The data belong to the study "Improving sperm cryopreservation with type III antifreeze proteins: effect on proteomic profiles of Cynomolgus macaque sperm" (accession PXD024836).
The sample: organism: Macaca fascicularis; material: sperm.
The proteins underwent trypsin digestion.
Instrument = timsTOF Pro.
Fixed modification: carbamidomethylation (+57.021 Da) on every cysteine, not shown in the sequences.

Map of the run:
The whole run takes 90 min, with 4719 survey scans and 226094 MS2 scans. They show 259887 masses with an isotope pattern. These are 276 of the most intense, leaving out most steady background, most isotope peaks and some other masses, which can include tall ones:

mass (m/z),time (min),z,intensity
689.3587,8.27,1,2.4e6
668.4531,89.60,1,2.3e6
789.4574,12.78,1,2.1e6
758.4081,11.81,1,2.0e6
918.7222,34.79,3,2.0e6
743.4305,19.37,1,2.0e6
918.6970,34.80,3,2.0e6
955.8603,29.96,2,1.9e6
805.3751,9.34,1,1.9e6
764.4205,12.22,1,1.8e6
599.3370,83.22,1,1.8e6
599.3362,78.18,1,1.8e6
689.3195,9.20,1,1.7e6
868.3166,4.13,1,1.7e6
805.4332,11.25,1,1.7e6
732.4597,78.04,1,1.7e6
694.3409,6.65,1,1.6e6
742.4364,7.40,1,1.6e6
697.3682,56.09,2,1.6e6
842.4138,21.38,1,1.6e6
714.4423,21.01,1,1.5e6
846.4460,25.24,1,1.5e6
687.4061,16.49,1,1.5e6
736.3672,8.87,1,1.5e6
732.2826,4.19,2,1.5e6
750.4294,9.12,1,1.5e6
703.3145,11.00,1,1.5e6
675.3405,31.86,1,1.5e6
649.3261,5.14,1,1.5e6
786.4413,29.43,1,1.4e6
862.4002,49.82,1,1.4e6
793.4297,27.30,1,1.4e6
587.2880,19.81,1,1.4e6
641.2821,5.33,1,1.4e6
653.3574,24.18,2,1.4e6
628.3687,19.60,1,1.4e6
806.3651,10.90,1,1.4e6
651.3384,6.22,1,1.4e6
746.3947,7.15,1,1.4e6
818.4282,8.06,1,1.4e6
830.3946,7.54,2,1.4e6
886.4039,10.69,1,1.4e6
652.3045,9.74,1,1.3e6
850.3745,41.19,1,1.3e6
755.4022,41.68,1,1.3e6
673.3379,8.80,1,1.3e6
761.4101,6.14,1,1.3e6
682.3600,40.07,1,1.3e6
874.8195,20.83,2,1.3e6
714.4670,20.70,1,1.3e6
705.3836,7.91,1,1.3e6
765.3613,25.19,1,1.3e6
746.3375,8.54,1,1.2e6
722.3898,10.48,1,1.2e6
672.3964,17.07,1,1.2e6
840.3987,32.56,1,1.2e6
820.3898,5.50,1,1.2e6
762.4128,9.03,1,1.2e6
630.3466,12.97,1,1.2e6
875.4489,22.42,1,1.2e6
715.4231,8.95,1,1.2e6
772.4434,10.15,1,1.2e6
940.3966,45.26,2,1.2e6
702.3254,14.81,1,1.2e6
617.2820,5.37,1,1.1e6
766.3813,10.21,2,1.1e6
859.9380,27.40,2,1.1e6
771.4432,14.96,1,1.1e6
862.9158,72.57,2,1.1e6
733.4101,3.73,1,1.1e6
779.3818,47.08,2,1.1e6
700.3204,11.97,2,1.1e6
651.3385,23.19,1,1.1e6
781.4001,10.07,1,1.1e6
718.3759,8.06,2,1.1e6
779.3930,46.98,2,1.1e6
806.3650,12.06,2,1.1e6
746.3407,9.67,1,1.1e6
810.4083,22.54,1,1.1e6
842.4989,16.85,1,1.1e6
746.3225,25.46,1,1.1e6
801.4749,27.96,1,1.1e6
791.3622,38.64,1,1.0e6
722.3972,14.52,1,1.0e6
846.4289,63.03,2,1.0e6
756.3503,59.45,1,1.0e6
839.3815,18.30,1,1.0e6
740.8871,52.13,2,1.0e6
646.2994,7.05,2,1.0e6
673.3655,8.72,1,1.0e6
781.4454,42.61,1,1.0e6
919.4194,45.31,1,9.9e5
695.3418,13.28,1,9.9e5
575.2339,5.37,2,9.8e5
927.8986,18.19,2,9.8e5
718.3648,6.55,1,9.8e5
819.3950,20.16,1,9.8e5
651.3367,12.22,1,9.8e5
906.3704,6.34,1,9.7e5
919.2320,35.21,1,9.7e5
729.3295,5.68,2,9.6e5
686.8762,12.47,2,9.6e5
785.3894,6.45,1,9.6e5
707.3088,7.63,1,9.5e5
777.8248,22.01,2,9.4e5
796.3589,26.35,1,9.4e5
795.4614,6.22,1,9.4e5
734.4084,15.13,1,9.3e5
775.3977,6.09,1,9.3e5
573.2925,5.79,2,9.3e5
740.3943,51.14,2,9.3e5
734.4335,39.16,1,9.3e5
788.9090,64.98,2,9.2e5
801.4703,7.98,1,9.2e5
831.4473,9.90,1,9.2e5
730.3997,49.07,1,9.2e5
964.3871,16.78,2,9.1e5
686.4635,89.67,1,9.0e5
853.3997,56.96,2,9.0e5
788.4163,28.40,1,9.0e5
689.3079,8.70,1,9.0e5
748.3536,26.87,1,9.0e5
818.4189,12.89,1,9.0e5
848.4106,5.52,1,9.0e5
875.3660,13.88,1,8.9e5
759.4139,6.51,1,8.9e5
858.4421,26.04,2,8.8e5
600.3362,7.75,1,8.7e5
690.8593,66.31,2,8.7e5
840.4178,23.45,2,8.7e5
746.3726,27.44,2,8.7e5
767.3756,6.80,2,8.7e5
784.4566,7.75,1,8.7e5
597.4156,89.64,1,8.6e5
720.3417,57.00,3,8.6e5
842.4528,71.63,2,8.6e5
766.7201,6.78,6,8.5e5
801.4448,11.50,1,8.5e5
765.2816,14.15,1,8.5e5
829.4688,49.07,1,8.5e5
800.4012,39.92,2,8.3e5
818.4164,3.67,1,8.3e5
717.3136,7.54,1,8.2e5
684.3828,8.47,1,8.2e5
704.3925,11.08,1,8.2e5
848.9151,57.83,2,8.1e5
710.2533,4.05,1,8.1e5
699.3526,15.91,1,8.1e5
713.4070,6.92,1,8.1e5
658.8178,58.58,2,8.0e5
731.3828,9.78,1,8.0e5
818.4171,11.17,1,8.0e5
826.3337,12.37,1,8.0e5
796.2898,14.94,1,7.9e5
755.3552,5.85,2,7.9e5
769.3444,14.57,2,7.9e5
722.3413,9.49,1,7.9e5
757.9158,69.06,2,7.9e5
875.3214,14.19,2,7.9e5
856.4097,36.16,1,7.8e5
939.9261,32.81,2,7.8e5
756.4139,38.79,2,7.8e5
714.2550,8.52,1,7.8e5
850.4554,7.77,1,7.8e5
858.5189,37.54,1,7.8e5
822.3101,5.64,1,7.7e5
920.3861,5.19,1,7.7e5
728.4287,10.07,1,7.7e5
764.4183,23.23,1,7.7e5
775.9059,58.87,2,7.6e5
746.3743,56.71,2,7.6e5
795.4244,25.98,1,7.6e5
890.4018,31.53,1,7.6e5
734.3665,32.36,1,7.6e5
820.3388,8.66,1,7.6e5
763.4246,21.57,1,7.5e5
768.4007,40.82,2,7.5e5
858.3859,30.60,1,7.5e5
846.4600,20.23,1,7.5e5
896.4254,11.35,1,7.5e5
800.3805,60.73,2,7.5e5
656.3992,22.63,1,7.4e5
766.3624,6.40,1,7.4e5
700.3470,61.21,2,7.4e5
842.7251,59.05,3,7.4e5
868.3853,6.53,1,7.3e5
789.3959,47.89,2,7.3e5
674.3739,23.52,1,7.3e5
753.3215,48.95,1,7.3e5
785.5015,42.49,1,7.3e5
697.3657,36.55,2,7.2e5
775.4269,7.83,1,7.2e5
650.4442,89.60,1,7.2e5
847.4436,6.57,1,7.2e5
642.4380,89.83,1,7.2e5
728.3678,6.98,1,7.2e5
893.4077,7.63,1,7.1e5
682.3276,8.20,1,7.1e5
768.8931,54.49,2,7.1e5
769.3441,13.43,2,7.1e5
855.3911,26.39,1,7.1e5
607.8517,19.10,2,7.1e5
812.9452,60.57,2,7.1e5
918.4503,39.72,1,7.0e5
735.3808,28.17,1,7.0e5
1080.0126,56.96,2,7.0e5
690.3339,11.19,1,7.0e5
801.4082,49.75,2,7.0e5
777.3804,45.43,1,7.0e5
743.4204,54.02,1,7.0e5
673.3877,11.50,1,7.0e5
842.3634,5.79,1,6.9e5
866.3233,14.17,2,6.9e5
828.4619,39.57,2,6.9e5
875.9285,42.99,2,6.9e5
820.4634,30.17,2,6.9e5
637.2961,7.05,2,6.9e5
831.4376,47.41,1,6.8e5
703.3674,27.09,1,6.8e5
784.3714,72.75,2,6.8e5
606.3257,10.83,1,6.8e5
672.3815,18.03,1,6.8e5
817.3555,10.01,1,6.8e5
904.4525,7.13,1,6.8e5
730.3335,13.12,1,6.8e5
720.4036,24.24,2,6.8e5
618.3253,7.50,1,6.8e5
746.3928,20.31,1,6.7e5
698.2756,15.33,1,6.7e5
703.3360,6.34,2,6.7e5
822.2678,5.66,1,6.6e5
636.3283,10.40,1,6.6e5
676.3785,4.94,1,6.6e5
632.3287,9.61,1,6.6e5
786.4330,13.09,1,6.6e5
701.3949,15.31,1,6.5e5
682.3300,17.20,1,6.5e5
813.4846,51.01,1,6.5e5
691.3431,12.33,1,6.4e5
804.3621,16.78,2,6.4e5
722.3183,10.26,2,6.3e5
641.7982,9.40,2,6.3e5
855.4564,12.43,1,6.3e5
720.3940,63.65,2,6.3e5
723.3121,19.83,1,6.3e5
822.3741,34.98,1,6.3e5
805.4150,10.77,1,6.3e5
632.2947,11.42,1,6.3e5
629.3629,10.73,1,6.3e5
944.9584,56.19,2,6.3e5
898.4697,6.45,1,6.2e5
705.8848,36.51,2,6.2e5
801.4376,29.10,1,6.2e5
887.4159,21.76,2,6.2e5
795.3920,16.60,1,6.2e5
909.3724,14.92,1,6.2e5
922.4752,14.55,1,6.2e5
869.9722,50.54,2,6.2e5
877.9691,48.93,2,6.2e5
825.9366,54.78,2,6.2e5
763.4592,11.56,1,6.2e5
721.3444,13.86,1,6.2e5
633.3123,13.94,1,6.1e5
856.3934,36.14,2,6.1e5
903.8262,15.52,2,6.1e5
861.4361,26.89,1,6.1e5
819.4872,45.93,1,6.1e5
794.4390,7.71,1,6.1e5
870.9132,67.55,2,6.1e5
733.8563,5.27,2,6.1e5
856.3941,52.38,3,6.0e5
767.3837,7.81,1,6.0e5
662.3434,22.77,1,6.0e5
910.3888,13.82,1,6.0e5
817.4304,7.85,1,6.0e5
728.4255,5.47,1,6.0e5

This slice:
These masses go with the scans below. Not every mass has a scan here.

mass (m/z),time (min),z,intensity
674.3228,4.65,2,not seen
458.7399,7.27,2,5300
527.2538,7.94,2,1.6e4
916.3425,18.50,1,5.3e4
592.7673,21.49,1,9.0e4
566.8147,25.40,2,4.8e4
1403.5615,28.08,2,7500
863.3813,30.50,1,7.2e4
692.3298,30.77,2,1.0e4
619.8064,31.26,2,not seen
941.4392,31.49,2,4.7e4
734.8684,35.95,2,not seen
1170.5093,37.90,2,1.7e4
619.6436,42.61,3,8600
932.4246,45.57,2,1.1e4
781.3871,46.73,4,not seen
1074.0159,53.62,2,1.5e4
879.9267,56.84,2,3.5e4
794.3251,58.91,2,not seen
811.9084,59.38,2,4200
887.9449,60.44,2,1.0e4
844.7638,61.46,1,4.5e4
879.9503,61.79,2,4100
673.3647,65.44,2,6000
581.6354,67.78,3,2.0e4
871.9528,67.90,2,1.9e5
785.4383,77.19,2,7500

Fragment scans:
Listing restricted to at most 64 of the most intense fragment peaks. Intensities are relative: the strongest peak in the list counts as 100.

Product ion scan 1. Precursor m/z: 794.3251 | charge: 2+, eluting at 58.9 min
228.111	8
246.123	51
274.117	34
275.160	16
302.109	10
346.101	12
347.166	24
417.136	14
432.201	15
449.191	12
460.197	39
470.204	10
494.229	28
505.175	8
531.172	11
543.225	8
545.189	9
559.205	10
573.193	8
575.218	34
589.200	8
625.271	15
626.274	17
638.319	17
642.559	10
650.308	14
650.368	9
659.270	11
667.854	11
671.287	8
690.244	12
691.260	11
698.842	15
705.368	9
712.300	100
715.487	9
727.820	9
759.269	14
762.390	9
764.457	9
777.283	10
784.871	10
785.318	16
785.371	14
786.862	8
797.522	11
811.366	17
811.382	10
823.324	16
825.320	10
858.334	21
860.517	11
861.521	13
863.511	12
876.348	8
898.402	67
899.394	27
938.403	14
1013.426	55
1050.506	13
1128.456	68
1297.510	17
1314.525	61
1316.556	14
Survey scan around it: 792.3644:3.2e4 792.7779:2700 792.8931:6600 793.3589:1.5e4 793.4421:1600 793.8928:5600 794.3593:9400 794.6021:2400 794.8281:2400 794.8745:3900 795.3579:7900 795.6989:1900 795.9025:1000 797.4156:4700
Top candidate: WICPGGGGGGGGGGGGGDR (0.90)
Peaks accounted for: 1128.456 (y16); 1013.426 (b12); 460.197 (b3); 899.394 (b10); 347.166 (y3); 785.318 (y11-H2O); 432.201 (a3); 938.403 (b11-H2O); 671.287 (b6)

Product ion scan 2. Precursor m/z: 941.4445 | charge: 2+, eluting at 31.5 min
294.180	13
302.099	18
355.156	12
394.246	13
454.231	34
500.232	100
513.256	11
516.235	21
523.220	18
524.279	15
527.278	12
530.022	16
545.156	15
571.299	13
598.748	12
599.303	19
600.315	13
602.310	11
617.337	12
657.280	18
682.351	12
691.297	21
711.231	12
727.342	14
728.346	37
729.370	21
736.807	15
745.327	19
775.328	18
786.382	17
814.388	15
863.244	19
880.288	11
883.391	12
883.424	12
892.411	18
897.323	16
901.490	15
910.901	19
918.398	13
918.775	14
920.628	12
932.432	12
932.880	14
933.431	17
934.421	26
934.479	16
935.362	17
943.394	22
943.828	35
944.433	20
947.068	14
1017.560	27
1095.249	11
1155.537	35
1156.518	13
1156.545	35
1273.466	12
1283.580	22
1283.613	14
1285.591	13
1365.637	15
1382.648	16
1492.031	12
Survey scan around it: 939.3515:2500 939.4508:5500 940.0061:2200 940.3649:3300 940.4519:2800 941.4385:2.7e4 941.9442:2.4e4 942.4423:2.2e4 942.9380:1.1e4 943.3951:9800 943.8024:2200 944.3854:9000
Top candidate: VN[Deamidated]GEVVQSSNTNQMVFK (0.75); else anything else (0.25)
Peaks accounted for: 500.232 (b5); 1156.545 (y10 13C); 1155.537 (y10); 599.303 (b6); 302.099 (internal N[Deamidated]GE); 1382.648 (y12); 1365.637 (y12-NH3); 814.388 (b8); 524.279 (y4); 1283.613 (y11); 294.180 (y2); 883.391 (y16-NH3++); 883.424 (b9-H2O); 932.432 (parent-H2O++)

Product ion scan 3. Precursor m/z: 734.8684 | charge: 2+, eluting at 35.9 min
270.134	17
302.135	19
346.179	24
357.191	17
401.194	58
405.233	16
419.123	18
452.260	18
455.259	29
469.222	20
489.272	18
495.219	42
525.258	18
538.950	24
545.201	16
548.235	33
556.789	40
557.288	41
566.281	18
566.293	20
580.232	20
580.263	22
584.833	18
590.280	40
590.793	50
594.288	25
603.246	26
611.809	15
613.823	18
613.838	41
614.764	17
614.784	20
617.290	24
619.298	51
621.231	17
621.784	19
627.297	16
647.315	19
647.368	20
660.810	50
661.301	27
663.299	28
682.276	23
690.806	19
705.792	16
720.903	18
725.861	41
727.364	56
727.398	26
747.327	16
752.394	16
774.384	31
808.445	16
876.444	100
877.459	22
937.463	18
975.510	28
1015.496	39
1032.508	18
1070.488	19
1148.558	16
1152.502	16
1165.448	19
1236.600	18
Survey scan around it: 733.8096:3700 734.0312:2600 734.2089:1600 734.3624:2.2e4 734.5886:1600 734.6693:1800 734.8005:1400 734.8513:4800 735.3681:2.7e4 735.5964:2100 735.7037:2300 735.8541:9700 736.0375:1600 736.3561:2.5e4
Top candidate: ALSDHHIYLEGTL (0.35); else anything else (0.65)
Peaks accounted for: 725.861 (parent-H2O++); 774.384 (b7); 661.301 (b6); 469.222 (b8++); 1236.600 (b11); 937.463 (b8); 1032.508 (b9-H2O); 808.445 (y7)

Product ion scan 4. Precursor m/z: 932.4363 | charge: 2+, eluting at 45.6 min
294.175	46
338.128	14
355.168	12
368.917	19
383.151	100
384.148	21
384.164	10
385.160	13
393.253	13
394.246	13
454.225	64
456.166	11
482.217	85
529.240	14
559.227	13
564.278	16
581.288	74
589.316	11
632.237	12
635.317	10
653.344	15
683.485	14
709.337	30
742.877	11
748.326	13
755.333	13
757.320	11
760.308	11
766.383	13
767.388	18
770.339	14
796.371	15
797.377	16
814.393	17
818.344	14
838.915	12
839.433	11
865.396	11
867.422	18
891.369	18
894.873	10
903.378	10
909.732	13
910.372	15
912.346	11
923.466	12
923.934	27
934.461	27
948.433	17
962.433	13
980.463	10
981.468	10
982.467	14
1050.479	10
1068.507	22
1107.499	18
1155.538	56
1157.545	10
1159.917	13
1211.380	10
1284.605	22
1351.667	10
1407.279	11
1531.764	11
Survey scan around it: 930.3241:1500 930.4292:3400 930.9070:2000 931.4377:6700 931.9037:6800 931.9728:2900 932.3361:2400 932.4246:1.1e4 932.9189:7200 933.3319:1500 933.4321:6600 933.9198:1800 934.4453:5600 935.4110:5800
Top candidate: VN[Ammonia-loss]GEVVQSSNTNQMVFK (0.70); else anything else (0.30)
Peaks accounted for: 383.151 (b4); 482.217 (b5); 581.288 (b6); 454.225 (a5); 1155.538 (y10); 294.175 (y2); 709.337 (b7); 923.934 (parent-NH3++); 1068.507 (y9); 867.422 (y7); 797.377 (y14-NH3++); 796.371 (b8); 393.253 (y3); 766.383 (y6); 865.396 (b9-H2O); 981.468 (y8); 635.317 (y5-NH3); 1050.479 (y9-H2O)

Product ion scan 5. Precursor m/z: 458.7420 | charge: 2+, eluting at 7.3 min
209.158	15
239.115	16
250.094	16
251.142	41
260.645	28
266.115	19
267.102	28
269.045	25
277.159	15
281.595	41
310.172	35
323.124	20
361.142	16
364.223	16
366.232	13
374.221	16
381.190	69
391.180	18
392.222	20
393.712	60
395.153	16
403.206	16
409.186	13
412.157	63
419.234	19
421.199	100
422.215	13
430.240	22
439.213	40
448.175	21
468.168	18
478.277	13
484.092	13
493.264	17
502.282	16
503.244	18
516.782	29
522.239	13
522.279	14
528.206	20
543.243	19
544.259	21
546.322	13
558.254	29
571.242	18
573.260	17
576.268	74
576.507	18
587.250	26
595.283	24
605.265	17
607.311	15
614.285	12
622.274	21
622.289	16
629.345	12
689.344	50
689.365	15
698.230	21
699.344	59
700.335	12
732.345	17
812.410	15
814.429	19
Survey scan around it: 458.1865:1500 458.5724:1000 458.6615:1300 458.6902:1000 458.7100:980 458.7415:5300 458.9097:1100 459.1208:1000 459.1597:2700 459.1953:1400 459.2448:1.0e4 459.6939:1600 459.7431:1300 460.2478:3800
Top candidate: NLLHEYK (0.65); else anything else (0.35)
Peaks accounted for: 421.199 (y3-H2O); 576.268 (y4); 439.213 (y3); 310.172 (y2); 558.254 (y4-H2O); 689.365 (y5); 607.311 (b5); 478.277 (b4)

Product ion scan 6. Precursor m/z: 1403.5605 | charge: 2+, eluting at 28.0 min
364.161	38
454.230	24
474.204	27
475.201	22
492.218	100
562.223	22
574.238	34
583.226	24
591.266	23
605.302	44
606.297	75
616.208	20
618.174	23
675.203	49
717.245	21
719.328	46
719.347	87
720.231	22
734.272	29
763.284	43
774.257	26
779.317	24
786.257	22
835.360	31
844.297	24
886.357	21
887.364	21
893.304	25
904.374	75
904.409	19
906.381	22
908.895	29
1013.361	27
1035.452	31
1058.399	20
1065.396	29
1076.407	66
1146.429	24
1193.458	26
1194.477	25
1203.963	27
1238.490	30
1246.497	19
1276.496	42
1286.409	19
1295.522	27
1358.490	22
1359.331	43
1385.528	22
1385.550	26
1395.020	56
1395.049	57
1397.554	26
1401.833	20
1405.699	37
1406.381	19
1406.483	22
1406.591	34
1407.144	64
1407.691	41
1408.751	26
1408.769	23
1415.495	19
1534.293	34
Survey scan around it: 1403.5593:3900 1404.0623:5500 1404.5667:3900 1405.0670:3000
Top candidate: TDVSGNCGIGDSGYTQCEADNLQCGK (0.90)
Peaks accounted for: 492.218 (y4); 719.347 (y6); 904.374 (b9); 1395.049 (parent-NH3++); 605.302 (y5); 364.161 (y3); 574.238 (b6); 734.272 (b7); 1295.522 (y24++); 774.257 (b8-NH3); 1193.458 (y22-H2O++); 1194.477 (y10); 1146.429 (b12-NH3); 886.357 (b9-H2O); 887.364 (b9-H2O 13C); 717.245 (b7-NH3)

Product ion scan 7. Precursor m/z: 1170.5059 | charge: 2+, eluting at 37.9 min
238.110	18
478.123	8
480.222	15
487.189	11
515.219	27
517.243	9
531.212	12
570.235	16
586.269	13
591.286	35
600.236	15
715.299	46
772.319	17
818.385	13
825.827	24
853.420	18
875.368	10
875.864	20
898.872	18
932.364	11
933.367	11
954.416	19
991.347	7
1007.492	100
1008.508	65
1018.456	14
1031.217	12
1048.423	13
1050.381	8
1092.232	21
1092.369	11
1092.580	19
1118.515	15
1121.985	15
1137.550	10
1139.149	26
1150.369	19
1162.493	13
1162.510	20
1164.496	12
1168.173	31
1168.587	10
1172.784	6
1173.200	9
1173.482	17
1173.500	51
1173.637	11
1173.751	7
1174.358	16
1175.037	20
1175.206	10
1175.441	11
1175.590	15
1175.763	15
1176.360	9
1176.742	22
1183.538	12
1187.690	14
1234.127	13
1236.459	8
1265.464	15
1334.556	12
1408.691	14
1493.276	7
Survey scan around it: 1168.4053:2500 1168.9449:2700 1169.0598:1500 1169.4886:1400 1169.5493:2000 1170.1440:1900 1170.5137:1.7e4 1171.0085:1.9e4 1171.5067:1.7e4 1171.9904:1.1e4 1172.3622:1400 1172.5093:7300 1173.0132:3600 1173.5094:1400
Top candidate: VPSACAEGCICQPGYVLSEDK (0.90)
Peaks accounted for: 1007.492 (y9); 715.299 (b7); 591.286 (y5); 515.219 (b5); 853.420 (y7); 772.319 (b8); 1118.515 (y10-NH3); 1408.691 (y12); 586.269 (b6); 487.189 (internal PSACA); 933.367 (b9 13C); 932.364 (b9)

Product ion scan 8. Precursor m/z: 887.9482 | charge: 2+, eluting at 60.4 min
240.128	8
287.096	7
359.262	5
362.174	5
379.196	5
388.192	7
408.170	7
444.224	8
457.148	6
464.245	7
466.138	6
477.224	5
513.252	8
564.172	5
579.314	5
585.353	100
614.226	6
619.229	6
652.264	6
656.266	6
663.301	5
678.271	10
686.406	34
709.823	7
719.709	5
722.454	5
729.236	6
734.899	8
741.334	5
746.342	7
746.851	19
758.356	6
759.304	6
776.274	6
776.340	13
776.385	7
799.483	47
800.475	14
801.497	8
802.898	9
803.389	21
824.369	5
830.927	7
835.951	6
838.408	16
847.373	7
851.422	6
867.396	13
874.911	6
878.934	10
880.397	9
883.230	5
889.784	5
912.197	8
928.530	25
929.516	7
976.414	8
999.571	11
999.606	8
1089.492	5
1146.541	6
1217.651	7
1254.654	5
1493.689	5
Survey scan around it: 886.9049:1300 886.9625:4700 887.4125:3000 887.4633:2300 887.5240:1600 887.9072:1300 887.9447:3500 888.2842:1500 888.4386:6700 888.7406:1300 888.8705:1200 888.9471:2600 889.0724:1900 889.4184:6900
Top candidate: VALCNW[Dioxidation]AELTPEVLK (0.90)
Peaks accounted for: 585.353 (y5); 799.483 (y7); 686.406 (y6); 928.530 (y8); 838.408 (y14++); 776.340 (b6); 999.571 (y9); 878.934 (parent-H2O++); 802.898 (y13++); 444.224 (b4); 976.414 (b8); 1217.651 (y10); 746.342 (y12++); 847.373 (b7); 759.304 (b6-NH3); 359.262 (y3); 1089.492 (b9)

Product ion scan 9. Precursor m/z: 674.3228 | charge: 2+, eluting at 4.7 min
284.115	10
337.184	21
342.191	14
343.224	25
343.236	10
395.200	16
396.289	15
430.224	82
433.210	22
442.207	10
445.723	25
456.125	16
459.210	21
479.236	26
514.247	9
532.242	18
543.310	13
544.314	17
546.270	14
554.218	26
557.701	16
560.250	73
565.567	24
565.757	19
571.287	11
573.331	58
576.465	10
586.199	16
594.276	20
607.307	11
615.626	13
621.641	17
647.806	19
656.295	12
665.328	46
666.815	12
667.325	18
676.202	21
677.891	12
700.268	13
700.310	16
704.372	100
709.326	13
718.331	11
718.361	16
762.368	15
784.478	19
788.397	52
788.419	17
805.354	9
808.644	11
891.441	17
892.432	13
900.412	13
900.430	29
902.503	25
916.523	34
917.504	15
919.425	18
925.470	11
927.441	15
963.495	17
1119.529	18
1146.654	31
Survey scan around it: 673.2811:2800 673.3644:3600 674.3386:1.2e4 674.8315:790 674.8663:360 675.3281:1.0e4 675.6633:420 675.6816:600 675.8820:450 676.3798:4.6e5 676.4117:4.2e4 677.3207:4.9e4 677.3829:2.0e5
Top candidate: EVGHHASSIPDAK (0.90)
Peaks accounted for: 430.224 (y4); 560.250 (b5); 665.328 (parent-H2O++); 900.430 (b9-H2O); 565.757 (b11++); 1119.529 (y11); 788.419 (y8); 700.310 (b7-H2O); 543.310 (y5); 718.331 (b7); 925.470 (y9); 805.354 (b8)

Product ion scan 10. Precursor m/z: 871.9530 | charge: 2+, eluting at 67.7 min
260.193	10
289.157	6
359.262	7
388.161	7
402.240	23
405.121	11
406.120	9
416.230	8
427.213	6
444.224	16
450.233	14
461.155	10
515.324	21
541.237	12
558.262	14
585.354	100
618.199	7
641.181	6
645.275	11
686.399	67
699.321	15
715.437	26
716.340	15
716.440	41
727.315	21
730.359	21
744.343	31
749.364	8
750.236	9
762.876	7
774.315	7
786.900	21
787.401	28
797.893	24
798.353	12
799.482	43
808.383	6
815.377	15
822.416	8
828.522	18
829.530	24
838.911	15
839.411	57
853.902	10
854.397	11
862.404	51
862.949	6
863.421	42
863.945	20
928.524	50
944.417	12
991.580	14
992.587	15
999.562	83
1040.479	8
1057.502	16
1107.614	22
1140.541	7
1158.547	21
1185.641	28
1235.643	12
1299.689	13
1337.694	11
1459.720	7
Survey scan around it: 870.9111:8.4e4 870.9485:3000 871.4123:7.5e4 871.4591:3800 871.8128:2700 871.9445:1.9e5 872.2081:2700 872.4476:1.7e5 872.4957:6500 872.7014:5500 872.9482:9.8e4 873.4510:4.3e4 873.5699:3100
Against scan 8, the neutral mass is about 31.99 Da lighter. Recurring here: that scan's b4, y3, y5, y6, y7, y8 and y9. Shifted by that mass: that scan's b6 to 744.343, b7 to 815.377, b8 to 944.417, b9 to 1057.502, y10 to 1185.641.
Top candidate: VALCNWAELTPEVLK (0.99)
Peaks accounted for: 585.354 (y5); 999.562 (y9); 686.399 (y6); 928.524 (y8); 799.482 (y7); 744.343 (b6); 787.401 (y13++ 13C); 1185.641 (y10); 727.315 (b6-NH3); 786.900 (y13++); 730.359 (y12++); 1158.547 (b10); 444.224 (b4); 1057.502 (b9); 815.377 (b7); 558.262 (b5); 1299.689 (y11); 541.237 (b5-NH3); 798.353 (b7-NH3); 944.417 (b8); 461.155 (internal CNW); 260.193 (y2); 416.230 (a4); 822.416 (y14++); 1040.479 (b9-NH3); 1459.720 (y12); 359.262 (y3); 388.161 (internal LCN); 1140.541 (b10-H2O); 427.213 (internal TPEV); 862.949 (parent-H2O++)
Another precursor seems to contribute: M[Oxidation]PCTEDYLSLILNR, charge 2, m/z 870.91; its peaks: 289.157 (y2); 402.240 (y3); 405.121 (b3); 515.324 (y4); 715.437 (y6); 750.236 (b6); 828.522 (y7); 991.580 (y8); 1235.643 (y10)

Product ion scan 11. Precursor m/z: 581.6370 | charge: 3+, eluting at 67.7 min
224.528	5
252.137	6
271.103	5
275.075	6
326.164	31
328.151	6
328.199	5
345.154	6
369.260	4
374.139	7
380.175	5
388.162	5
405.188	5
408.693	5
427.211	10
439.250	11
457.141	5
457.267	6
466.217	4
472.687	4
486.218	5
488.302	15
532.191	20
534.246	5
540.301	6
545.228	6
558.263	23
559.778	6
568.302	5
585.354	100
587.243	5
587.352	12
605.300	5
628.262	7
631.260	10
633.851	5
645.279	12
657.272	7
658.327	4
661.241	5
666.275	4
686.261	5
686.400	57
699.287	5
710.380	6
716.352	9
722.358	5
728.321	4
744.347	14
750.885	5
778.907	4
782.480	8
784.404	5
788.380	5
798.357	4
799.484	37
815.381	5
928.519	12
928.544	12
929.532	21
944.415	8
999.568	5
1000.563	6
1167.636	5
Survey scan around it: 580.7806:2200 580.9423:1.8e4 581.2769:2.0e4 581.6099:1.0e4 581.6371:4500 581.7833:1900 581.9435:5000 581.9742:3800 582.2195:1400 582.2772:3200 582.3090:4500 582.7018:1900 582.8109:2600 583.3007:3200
Same neutral mass as scan 10, at another charge and at about the same time. The peaks in common include that scan's b6, b7, b8, y5, y6, y7, y8 and y9.
Top candidate: VALCNWAELTPEVLK (0.99)
Peaks accounted for: 585.354 (y5); 686.400 (y6); 799.484 (y7); 558.263 (b5); 532.191 (internal CNWA); 488.302 (y4); 744.347 (b6); 928.519 (y8); 439.250 (internal PEVL); 427.211 (internal TPEV); 716.352 (a6); 944.415 (b8); 345.154 (internal ALC); 275.075 (internal CN); 1000.563 (y9 13C); 388.162 (internal LCN); 999.568 (y9); 1167.636 (y10-H2O); 815.381 (b7); 798.357 (b7-NH3)

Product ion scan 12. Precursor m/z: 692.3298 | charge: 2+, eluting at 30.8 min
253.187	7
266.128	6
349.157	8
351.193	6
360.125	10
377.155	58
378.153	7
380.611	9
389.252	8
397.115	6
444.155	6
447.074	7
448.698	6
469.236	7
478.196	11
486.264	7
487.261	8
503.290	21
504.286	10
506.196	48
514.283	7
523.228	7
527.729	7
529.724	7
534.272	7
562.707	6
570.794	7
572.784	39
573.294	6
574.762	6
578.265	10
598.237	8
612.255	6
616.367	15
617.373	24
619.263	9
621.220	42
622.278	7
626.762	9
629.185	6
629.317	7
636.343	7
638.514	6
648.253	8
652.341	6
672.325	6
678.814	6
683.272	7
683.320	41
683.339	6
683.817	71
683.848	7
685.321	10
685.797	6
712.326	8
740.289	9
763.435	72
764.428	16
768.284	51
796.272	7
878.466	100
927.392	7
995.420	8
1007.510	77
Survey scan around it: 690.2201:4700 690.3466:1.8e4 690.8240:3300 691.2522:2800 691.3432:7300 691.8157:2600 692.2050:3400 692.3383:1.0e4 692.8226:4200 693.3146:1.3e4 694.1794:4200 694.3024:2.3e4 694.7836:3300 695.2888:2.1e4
Top candidate: [Gln->pyro-Glu]-QQHEDFINTIR (0.99)
Peaks accounted for: 878.466 (y7); 1007.510 (y8); 763.435 (y6); 683.817 (parent-NH3++); 377.155 (b3); 768.284 (b6); 506.196 (b4); 621.220 (b5); 572.784 (y9++); 503.290 (y4); 616.367 (y5); 360.125 (b3-NH3); 740.289 (a6); 349.157 (a3); 995.420 (b8); 389.252 (y3); 486.264 (y4-NH3); 683.339 (parent-H2O++)

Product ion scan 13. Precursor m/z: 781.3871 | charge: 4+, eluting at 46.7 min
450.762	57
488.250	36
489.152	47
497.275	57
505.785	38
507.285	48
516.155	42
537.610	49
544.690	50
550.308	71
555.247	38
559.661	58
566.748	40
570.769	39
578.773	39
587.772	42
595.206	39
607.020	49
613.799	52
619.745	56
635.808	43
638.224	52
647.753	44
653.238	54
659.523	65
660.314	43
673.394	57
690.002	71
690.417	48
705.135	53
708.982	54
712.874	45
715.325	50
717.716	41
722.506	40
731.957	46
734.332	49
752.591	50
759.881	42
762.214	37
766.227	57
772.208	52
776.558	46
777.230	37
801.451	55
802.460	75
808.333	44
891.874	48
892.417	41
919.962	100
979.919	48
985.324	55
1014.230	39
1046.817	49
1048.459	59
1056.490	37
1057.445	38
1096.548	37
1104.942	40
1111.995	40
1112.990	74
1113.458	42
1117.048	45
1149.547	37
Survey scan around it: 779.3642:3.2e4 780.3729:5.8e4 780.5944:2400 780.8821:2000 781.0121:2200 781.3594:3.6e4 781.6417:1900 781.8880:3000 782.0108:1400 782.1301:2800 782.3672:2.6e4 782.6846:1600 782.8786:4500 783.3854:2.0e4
Top candidate: QLHNVPENNQIPQHCDVAQVQNWLLK (0.60); else anything else (0.40)
Peaks accounted for: 550.308 (y9++); 450.762 (y7++); 673.394 (y5); 801.451 (y6); 635.808 (b11-NH3++); 587.772 (b10++); 578.773 (b10-H2O++)

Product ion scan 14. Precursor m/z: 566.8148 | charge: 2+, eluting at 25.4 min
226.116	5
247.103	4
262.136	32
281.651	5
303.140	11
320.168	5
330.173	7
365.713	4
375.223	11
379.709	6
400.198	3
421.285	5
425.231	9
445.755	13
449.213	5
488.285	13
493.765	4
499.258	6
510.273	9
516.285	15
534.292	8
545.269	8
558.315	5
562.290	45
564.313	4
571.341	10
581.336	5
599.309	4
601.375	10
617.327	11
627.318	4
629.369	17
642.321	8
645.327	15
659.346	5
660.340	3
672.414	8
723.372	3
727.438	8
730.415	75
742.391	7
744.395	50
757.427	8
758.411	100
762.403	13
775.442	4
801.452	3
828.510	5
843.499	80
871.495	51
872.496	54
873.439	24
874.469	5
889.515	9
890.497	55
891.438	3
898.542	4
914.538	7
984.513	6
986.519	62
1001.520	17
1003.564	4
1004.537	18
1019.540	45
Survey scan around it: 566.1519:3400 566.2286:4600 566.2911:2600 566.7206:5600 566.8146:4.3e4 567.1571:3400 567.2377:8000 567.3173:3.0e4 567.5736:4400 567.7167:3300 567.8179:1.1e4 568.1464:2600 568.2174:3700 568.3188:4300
Top candidate: LEYRPVIDK (0.99)
Peaks accounted for: 758.411 (b6); 843.499 (a7); 730.415 (a6); 986.519 (b8); 890.497 (y7); 872.496 (y7-H2O); 871.495 (b7); 562.290 (b4); 1019.540 (y8); 262.136 (y2); 1001.520 (y8-H2O); 516.285 (internal YRPV); 445.755 (y7++); 375.223 (y3); 571.341 (y5); 425.231 (internal PVID); 510.273 (y8++); 727.438 (y6); 642.321 (b5-NH3); 545.269 (b4-NH3); 330.173 (b5++); 379.709 (b6++); 449.213 (internal EYR); 659.346 (b5); 281.651 (b4++); 320.168 (internal YR); 493.765 (b8++)

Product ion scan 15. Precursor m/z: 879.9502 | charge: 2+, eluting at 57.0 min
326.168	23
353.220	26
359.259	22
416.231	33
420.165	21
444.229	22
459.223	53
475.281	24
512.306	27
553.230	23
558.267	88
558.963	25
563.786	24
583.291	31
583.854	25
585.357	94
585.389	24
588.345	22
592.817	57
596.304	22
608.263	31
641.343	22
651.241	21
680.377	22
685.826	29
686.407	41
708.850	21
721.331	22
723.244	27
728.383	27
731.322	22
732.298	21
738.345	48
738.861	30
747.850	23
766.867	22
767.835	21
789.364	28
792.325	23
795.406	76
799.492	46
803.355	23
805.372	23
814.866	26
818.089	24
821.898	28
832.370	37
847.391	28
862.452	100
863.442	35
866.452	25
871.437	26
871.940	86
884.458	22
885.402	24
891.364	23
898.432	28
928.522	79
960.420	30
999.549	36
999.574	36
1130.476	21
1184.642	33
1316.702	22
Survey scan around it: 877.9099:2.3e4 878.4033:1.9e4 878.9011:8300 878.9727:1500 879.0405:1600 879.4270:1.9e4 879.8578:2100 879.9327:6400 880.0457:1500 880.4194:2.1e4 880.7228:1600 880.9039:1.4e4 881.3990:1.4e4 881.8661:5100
Against scan 10, the neutral mass is about 15.99 Da heavier. The peaks in common include that scan's b4, b5, y3, y5, y6, y7, y8 and y9. Shifted by that mass: scan 10's b8 to 960.420.
Top candidate: VALCNW[Oxidation]AELTPEVLK (0.90)
Peaks accounted for: 585.357 (y5); 558.267 (b5); 928.522 (y8); 592.817 (y10-NH3++); 799.492 (y7); 686.407 (y6); 999.574 (y9); 416.231 (a4); 1184.642 (y10-NH3); 960.420 (b8); 821.898 (y14-NH3++); 871.437 (parent-NH3++); 326.168 (internal PEV); 359.259 (y3); 444.229 (b4)

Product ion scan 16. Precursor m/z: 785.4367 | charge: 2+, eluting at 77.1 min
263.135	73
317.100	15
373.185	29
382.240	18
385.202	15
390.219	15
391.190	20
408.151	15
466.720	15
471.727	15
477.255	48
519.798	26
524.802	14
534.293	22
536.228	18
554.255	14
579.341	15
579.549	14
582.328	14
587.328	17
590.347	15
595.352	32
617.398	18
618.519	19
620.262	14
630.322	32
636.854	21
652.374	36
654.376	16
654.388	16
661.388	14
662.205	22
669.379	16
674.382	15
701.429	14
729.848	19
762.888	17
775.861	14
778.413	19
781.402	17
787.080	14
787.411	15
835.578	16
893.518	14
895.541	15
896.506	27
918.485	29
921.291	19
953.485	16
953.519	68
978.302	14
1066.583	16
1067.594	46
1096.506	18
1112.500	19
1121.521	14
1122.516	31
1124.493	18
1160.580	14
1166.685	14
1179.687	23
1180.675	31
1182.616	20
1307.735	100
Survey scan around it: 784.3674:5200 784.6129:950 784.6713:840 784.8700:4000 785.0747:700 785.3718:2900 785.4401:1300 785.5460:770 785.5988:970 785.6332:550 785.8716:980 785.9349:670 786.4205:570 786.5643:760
Top candidate: KGPNVVGPFGLLQPF (0.99)
Peaks accounted for: 1307.735 (b13); 263.135 (y2); 953.519 (b10); 477.255 (b10++); 652.374 (b7); 595.352 (b6); 373.185 (y3-H2O); 918.485 (y8); 896.506 (b9); 1179.687 (b12); 391.190 (y3); 1066.583 (b11); 654.376 (b13++); 674.382 (y6); 590.347 (b12++); 524.802 (b11-H2O++)

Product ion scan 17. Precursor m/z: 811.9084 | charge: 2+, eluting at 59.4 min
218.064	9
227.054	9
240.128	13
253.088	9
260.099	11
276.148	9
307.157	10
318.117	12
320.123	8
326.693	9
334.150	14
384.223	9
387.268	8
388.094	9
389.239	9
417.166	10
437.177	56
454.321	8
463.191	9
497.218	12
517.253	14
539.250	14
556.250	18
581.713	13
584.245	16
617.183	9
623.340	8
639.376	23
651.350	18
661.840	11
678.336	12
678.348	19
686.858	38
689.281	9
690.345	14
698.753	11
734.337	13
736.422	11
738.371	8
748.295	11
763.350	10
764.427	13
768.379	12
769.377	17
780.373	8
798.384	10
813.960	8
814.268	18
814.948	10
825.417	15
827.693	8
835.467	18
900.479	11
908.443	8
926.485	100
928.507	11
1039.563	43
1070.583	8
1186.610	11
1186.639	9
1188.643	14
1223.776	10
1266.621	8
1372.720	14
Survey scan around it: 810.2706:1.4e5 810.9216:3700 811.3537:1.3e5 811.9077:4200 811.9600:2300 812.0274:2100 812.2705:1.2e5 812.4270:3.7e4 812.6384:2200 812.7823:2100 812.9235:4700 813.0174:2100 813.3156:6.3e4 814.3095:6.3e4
Top candidate: SYWFITADHLIEK (0.99)
Peaks accounted for: 926.485 (y8); 437.177 (b3); 1039.563 (y9); 686.858 (y11++); 639.376 (y5); 678.348 (y11-NH3++); 556.250 (a4); 584.245 (b4); 1372.720 (y11); 768.379 (y12++); 798.384 (b6); 1186.639 (y10); 276.148 (y2); 389.239 (y3); 780.373 (b6-H2O)

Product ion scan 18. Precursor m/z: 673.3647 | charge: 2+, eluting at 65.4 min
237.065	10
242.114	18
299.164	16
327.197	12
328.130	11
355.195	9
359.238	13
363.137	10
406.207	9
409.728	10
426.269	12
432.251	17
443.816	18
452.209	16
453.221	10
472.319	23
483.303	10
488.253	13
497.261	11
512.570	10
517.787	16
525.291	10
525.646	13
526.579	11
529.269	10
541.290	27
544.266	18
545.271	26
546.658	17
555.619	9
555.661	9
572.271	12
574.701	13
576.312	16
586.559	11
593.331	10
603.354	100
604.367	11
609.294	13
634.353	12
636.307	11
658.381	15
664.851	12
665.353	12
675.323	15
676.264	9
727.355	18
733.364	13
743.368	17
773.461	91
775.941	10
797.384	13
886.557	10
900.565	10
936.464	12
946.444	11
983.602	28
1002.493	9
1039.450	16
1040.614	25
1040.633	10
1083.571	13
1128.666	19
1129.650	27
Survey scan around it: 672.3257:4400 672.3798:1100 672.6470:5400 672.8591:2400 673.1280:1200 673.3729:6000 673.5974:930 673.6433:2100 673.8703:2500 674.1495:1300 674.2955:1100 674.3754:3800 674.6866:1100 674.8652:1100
Top candidate: MSSGPLVAMILAR (0.99)
Peaks accounted for: 603.354 (y5); 773.461 (y7); 983.602 (y9); 472.319 (y4); 242.114 (internal SGP); 743.368 (b8); 359.238 (y3); 665.353 (parent-NH3++ 13C); 664.851 (parent-NH3++); 1040.633 (y10); 363.137 (b4); 886.557 (y8); 355.195 (internal SGPL)

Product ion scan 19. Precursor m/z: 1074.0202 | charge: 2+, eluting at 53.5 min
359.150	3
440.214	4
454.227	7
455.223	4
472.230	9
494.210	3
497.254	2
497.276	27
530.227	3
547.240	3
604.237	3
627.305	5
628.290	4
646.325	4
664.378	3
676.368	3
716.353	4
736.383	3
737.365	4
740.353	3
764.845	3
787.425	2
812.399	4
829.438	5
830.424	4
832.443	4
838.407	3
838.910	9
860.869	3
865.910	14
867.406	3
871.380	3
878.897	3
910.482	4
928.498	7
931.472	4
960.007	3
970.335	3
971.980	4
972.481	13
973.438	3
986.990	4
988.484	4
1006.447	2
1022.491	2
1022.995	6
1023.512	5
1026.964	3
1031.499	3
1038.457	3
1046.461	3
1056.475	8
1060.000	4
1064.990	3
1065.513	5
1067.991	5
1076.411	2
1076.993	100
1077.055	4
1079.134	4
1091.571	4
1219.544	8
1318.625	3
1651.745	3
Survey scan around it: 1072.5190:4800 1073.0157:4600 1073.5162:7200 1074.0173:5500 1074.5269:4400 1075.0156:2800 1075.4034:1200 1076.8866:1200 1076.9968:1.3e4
Top candidate: DATSK[Carbamyl]VALVYGQMNEPPGAR (0.30); else [Carbamyl]-DATSKVALVYGQMNEPPGAR (0.05); else anything else (0.65)
Localization is not certain.
Peaks accounted for under the best match: 497.276 (y5); 865.910 (b16-NH3++); 972.481 (y18-NH3++); 1056.475 (y10); 1219.544 (y11); 928.498 (b9); 829.438 (b8); 627.305 (b6-H2O); 1065.513 (parent-NH3++); 628.290 (b6-NH3); 910.482 (b9-H2O); 716.353 (b7); 812.399 (b8-NH3); 971.980 (y18-H2O++); 986.990 (b19++); 1091.571 (b10); 1318.625 (y12); 740.353 (y7); 1038.457 (y10-H2O)

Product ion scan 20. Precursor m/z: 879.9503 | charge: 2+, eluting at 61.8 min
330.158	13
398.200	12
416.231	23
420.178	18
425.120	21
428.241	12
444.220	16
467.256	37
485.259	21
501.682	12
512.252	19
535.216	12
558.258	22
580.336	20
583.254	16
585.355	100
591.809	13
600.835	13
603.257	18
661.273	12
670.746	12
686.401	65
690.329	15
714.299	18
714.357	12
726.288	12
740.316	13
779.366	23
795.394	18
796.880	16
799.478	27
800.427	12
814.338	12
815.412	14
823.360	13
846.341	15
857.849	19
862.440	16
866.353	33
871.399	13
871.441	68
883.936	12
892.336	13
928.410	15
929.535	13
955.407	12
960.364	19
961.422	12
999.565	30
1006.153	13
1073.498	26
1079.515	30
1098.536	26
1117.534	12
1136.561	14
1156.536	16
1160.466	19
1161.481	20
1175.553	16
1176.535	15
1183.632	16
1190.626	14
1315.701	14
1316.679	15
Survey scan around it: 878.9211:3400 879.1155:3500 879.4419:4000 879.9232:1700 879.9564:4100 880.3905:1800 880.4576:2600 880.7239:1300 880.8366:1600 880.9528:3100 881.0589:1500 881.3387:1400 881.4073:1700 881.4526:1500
Top candidate: VALCNW[Oxidation]AELTPEVLK (0.40); else anything else (0.60)
Peaks accounted for: 585.355 (y5); 871.441 (parent-NH3++); 686.401 (y6); 999.565 (y9); 799.478 (y7); 1073.498 (b9); 416.231 (a4); 558.258 (b5); 1183.632 (y10-H2O); 444.220 (b4); 1156.536 (b10-H2O); 814.338 (b7-NH3)

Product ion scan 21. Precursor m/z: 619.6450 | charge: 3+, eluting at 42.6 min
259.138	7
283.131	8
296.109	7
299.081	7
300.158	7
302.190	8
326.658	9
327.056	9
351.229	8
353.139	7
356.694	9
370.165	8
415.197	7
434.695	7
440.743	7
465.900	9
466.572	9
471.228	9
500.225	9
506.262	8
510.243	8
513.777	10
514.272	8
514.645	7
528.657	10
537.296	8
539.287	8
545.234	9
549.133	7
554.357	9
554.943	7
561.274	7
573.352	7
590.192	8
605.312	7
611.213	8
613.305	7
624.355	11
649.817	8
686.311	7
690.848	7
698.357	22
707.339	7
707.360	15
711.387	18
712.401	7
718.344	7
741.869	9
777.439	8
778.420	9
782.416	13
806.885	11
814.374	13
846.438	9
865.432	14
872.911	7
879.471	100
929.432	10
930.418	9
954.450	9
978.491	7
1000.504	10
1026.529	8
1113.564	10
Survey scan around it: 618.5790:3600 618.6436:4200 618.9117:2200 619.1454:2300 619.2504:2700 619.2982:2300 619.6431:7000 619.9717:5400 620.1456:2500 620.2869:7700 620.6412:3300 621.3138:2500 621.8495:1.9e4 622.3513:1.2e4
Top candidate: LNFSPGQSFPASQAHLR (0.99)
Peaks accounted for: 879.471 (y8); 698.357 (y13++); 711.387 (y6); 782.416 (y7); 814.374 (b8-NH3); 624.355 (y5); 806.885 (y15-NH3++); 513.777 (y9++); 1113.564 (y10); 741.869 (y14++); 649.817 (y12++); 1026.529 (y9)

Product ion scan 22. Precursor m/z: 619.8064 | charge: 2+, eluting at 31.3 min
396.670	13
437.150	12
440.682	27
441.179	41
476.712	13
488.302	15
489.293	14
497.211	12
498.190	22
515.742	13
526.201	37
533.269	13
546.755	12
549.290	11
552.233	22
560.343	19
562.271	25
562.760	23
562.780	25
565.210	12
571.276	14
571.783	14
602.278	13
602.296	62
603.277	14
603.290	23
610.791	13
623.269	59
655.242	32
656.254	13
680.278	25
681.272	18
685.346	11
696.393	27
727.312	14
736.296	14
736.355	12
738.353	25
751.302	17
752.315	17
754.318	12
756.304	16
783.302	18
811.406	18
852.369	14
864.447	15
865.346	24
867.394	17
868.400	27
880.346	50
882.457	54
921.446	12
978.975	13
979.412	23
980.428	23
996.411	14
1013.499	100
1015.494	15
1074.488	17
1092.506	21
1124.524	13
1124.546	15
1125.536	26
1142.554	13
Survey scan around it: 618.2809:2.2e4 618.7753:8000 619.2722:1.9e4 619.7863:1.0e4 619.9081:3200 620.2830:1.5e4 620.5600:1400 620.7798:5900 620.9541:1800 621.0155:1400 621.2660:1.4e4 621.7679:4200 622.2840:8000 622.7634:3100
Top candidate: PQMADHAEVLK (0.99)
Peaks accounted for: 1013.499 (y9); 882.457 (y8); 880.346 (b8); 526.201 (b5-NH3); 696.393 (y6); 440.682 (b8++); 562.271 (y10-H2O++); 562.780 (y10-NH3++); 680.278 (b6); 979.412 (b9); 1092.506 (b10); 811.406 (y7); 1074.488 (b10-H2O); 751.302 (b7); 488.302 (y4); 1124.546 (y10-NH3); 864.447 (y8-H2O); 571.783 (y10++ 13C); 571.276 (y10++); 610.791 (parent-H2O++); 546.755 (b10++)

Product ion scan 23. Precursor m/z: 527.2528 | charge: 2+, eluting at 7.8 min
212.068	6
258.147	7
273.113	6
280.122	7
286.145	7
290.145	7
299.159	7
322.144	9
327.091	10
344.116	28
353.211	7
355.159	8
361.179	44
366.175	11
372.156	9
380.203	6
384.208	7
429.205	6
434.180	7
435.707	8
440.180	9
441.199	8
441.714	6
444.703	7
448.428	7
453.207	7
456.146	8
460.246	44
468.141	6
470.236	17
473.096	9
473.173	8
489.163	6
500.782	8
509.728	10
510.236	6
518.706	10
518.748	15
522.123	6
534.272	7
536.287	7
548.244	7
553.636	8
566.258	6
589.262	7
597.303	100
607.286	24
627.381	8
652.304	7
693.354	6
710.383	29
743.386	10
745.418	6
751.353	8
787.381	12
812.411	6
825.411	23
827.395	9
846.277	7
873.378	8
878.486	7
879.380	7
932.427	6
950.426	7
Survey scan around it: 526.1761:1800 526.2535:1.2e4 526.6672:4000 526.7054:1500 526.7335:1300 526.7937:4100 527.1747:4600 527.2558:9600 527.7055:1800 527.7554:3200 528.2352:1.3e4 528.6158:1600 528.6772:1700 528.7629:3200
Top candidate: NNDIHVADR (0.99)
Peaks accounted for: 597.303 (y5); 460.246 (y4); 361.179 (y3); 710.383 (y6); 344.116 (b3); 825.411 (y7); 470.236 (y8++); 518.748 (parent-NH3++); 366.175 (internal DIH); 327.091 (b3-NH3); 440.180 (b4-NH3); 290.145 (y2); 299.159 (y5++); 879.380 (b8); 273.113 (y2-NH3); 693.354 (y6-NH3); 212.068 (b2-NH3)

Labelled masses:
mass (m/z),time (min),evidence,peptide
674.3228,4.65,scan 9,EVGHHASSIPDAK
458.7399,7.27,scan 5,NLLHEYK (uncertain)
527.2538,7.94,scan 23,NNDIHVADR
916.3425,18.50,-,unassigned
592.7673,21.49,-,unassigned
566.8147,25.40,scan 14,LEYRPVIDK
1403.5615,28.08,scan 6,TDVSGNCGIGDSGYTQCEADNLQCGK
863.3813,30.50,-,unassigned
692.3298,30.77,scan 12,[Gln->pyro-Glu]-QQHEDFINTIR
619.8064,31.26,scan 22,PQMADHAEVLK
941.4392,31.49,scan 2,VN[Deamidated]GEVVQSSNTNQMVFK (uncertain)
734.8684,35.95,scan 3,ALSDHHIYLEGTL (only a guess)
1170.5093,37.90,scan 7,VPSACAEGCICQPGYVLSEDK
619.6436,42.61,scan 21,LNFSPGQSFPASQAHLR
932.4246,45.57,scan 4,VN[Ammonia-loss]GEVVQSSNTNQMVFK (uncertain)
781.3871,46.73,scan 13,QLHNVPENNQIPQHCDVAQVQNWLLK (uncertain)
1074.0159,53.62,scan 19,DATSK[Carbamyl]VALVYGQMNEPPGAR (only a guess)
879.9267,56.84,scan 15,VALCNW[Oxidation]AELTPEVLK
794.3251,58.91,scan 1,WICPGGGGGGGGGGGGGDR
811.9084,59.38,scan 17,SYWFITADHLIEK
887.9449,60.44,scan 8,VALCNW[Dioxidation]AELTPEVLK
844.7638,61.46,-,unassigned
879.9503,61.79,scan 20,VALCNW[Oxidation]AELTPEVLK (only a guess)
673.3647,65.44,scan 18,MSSGPLVAMILAR
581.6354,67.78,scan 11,VALCNWAELTPEVLK
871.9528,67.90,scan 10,VALCNWAELTPEVLK
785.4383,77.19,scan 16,KGPNVVGPFGLLQPF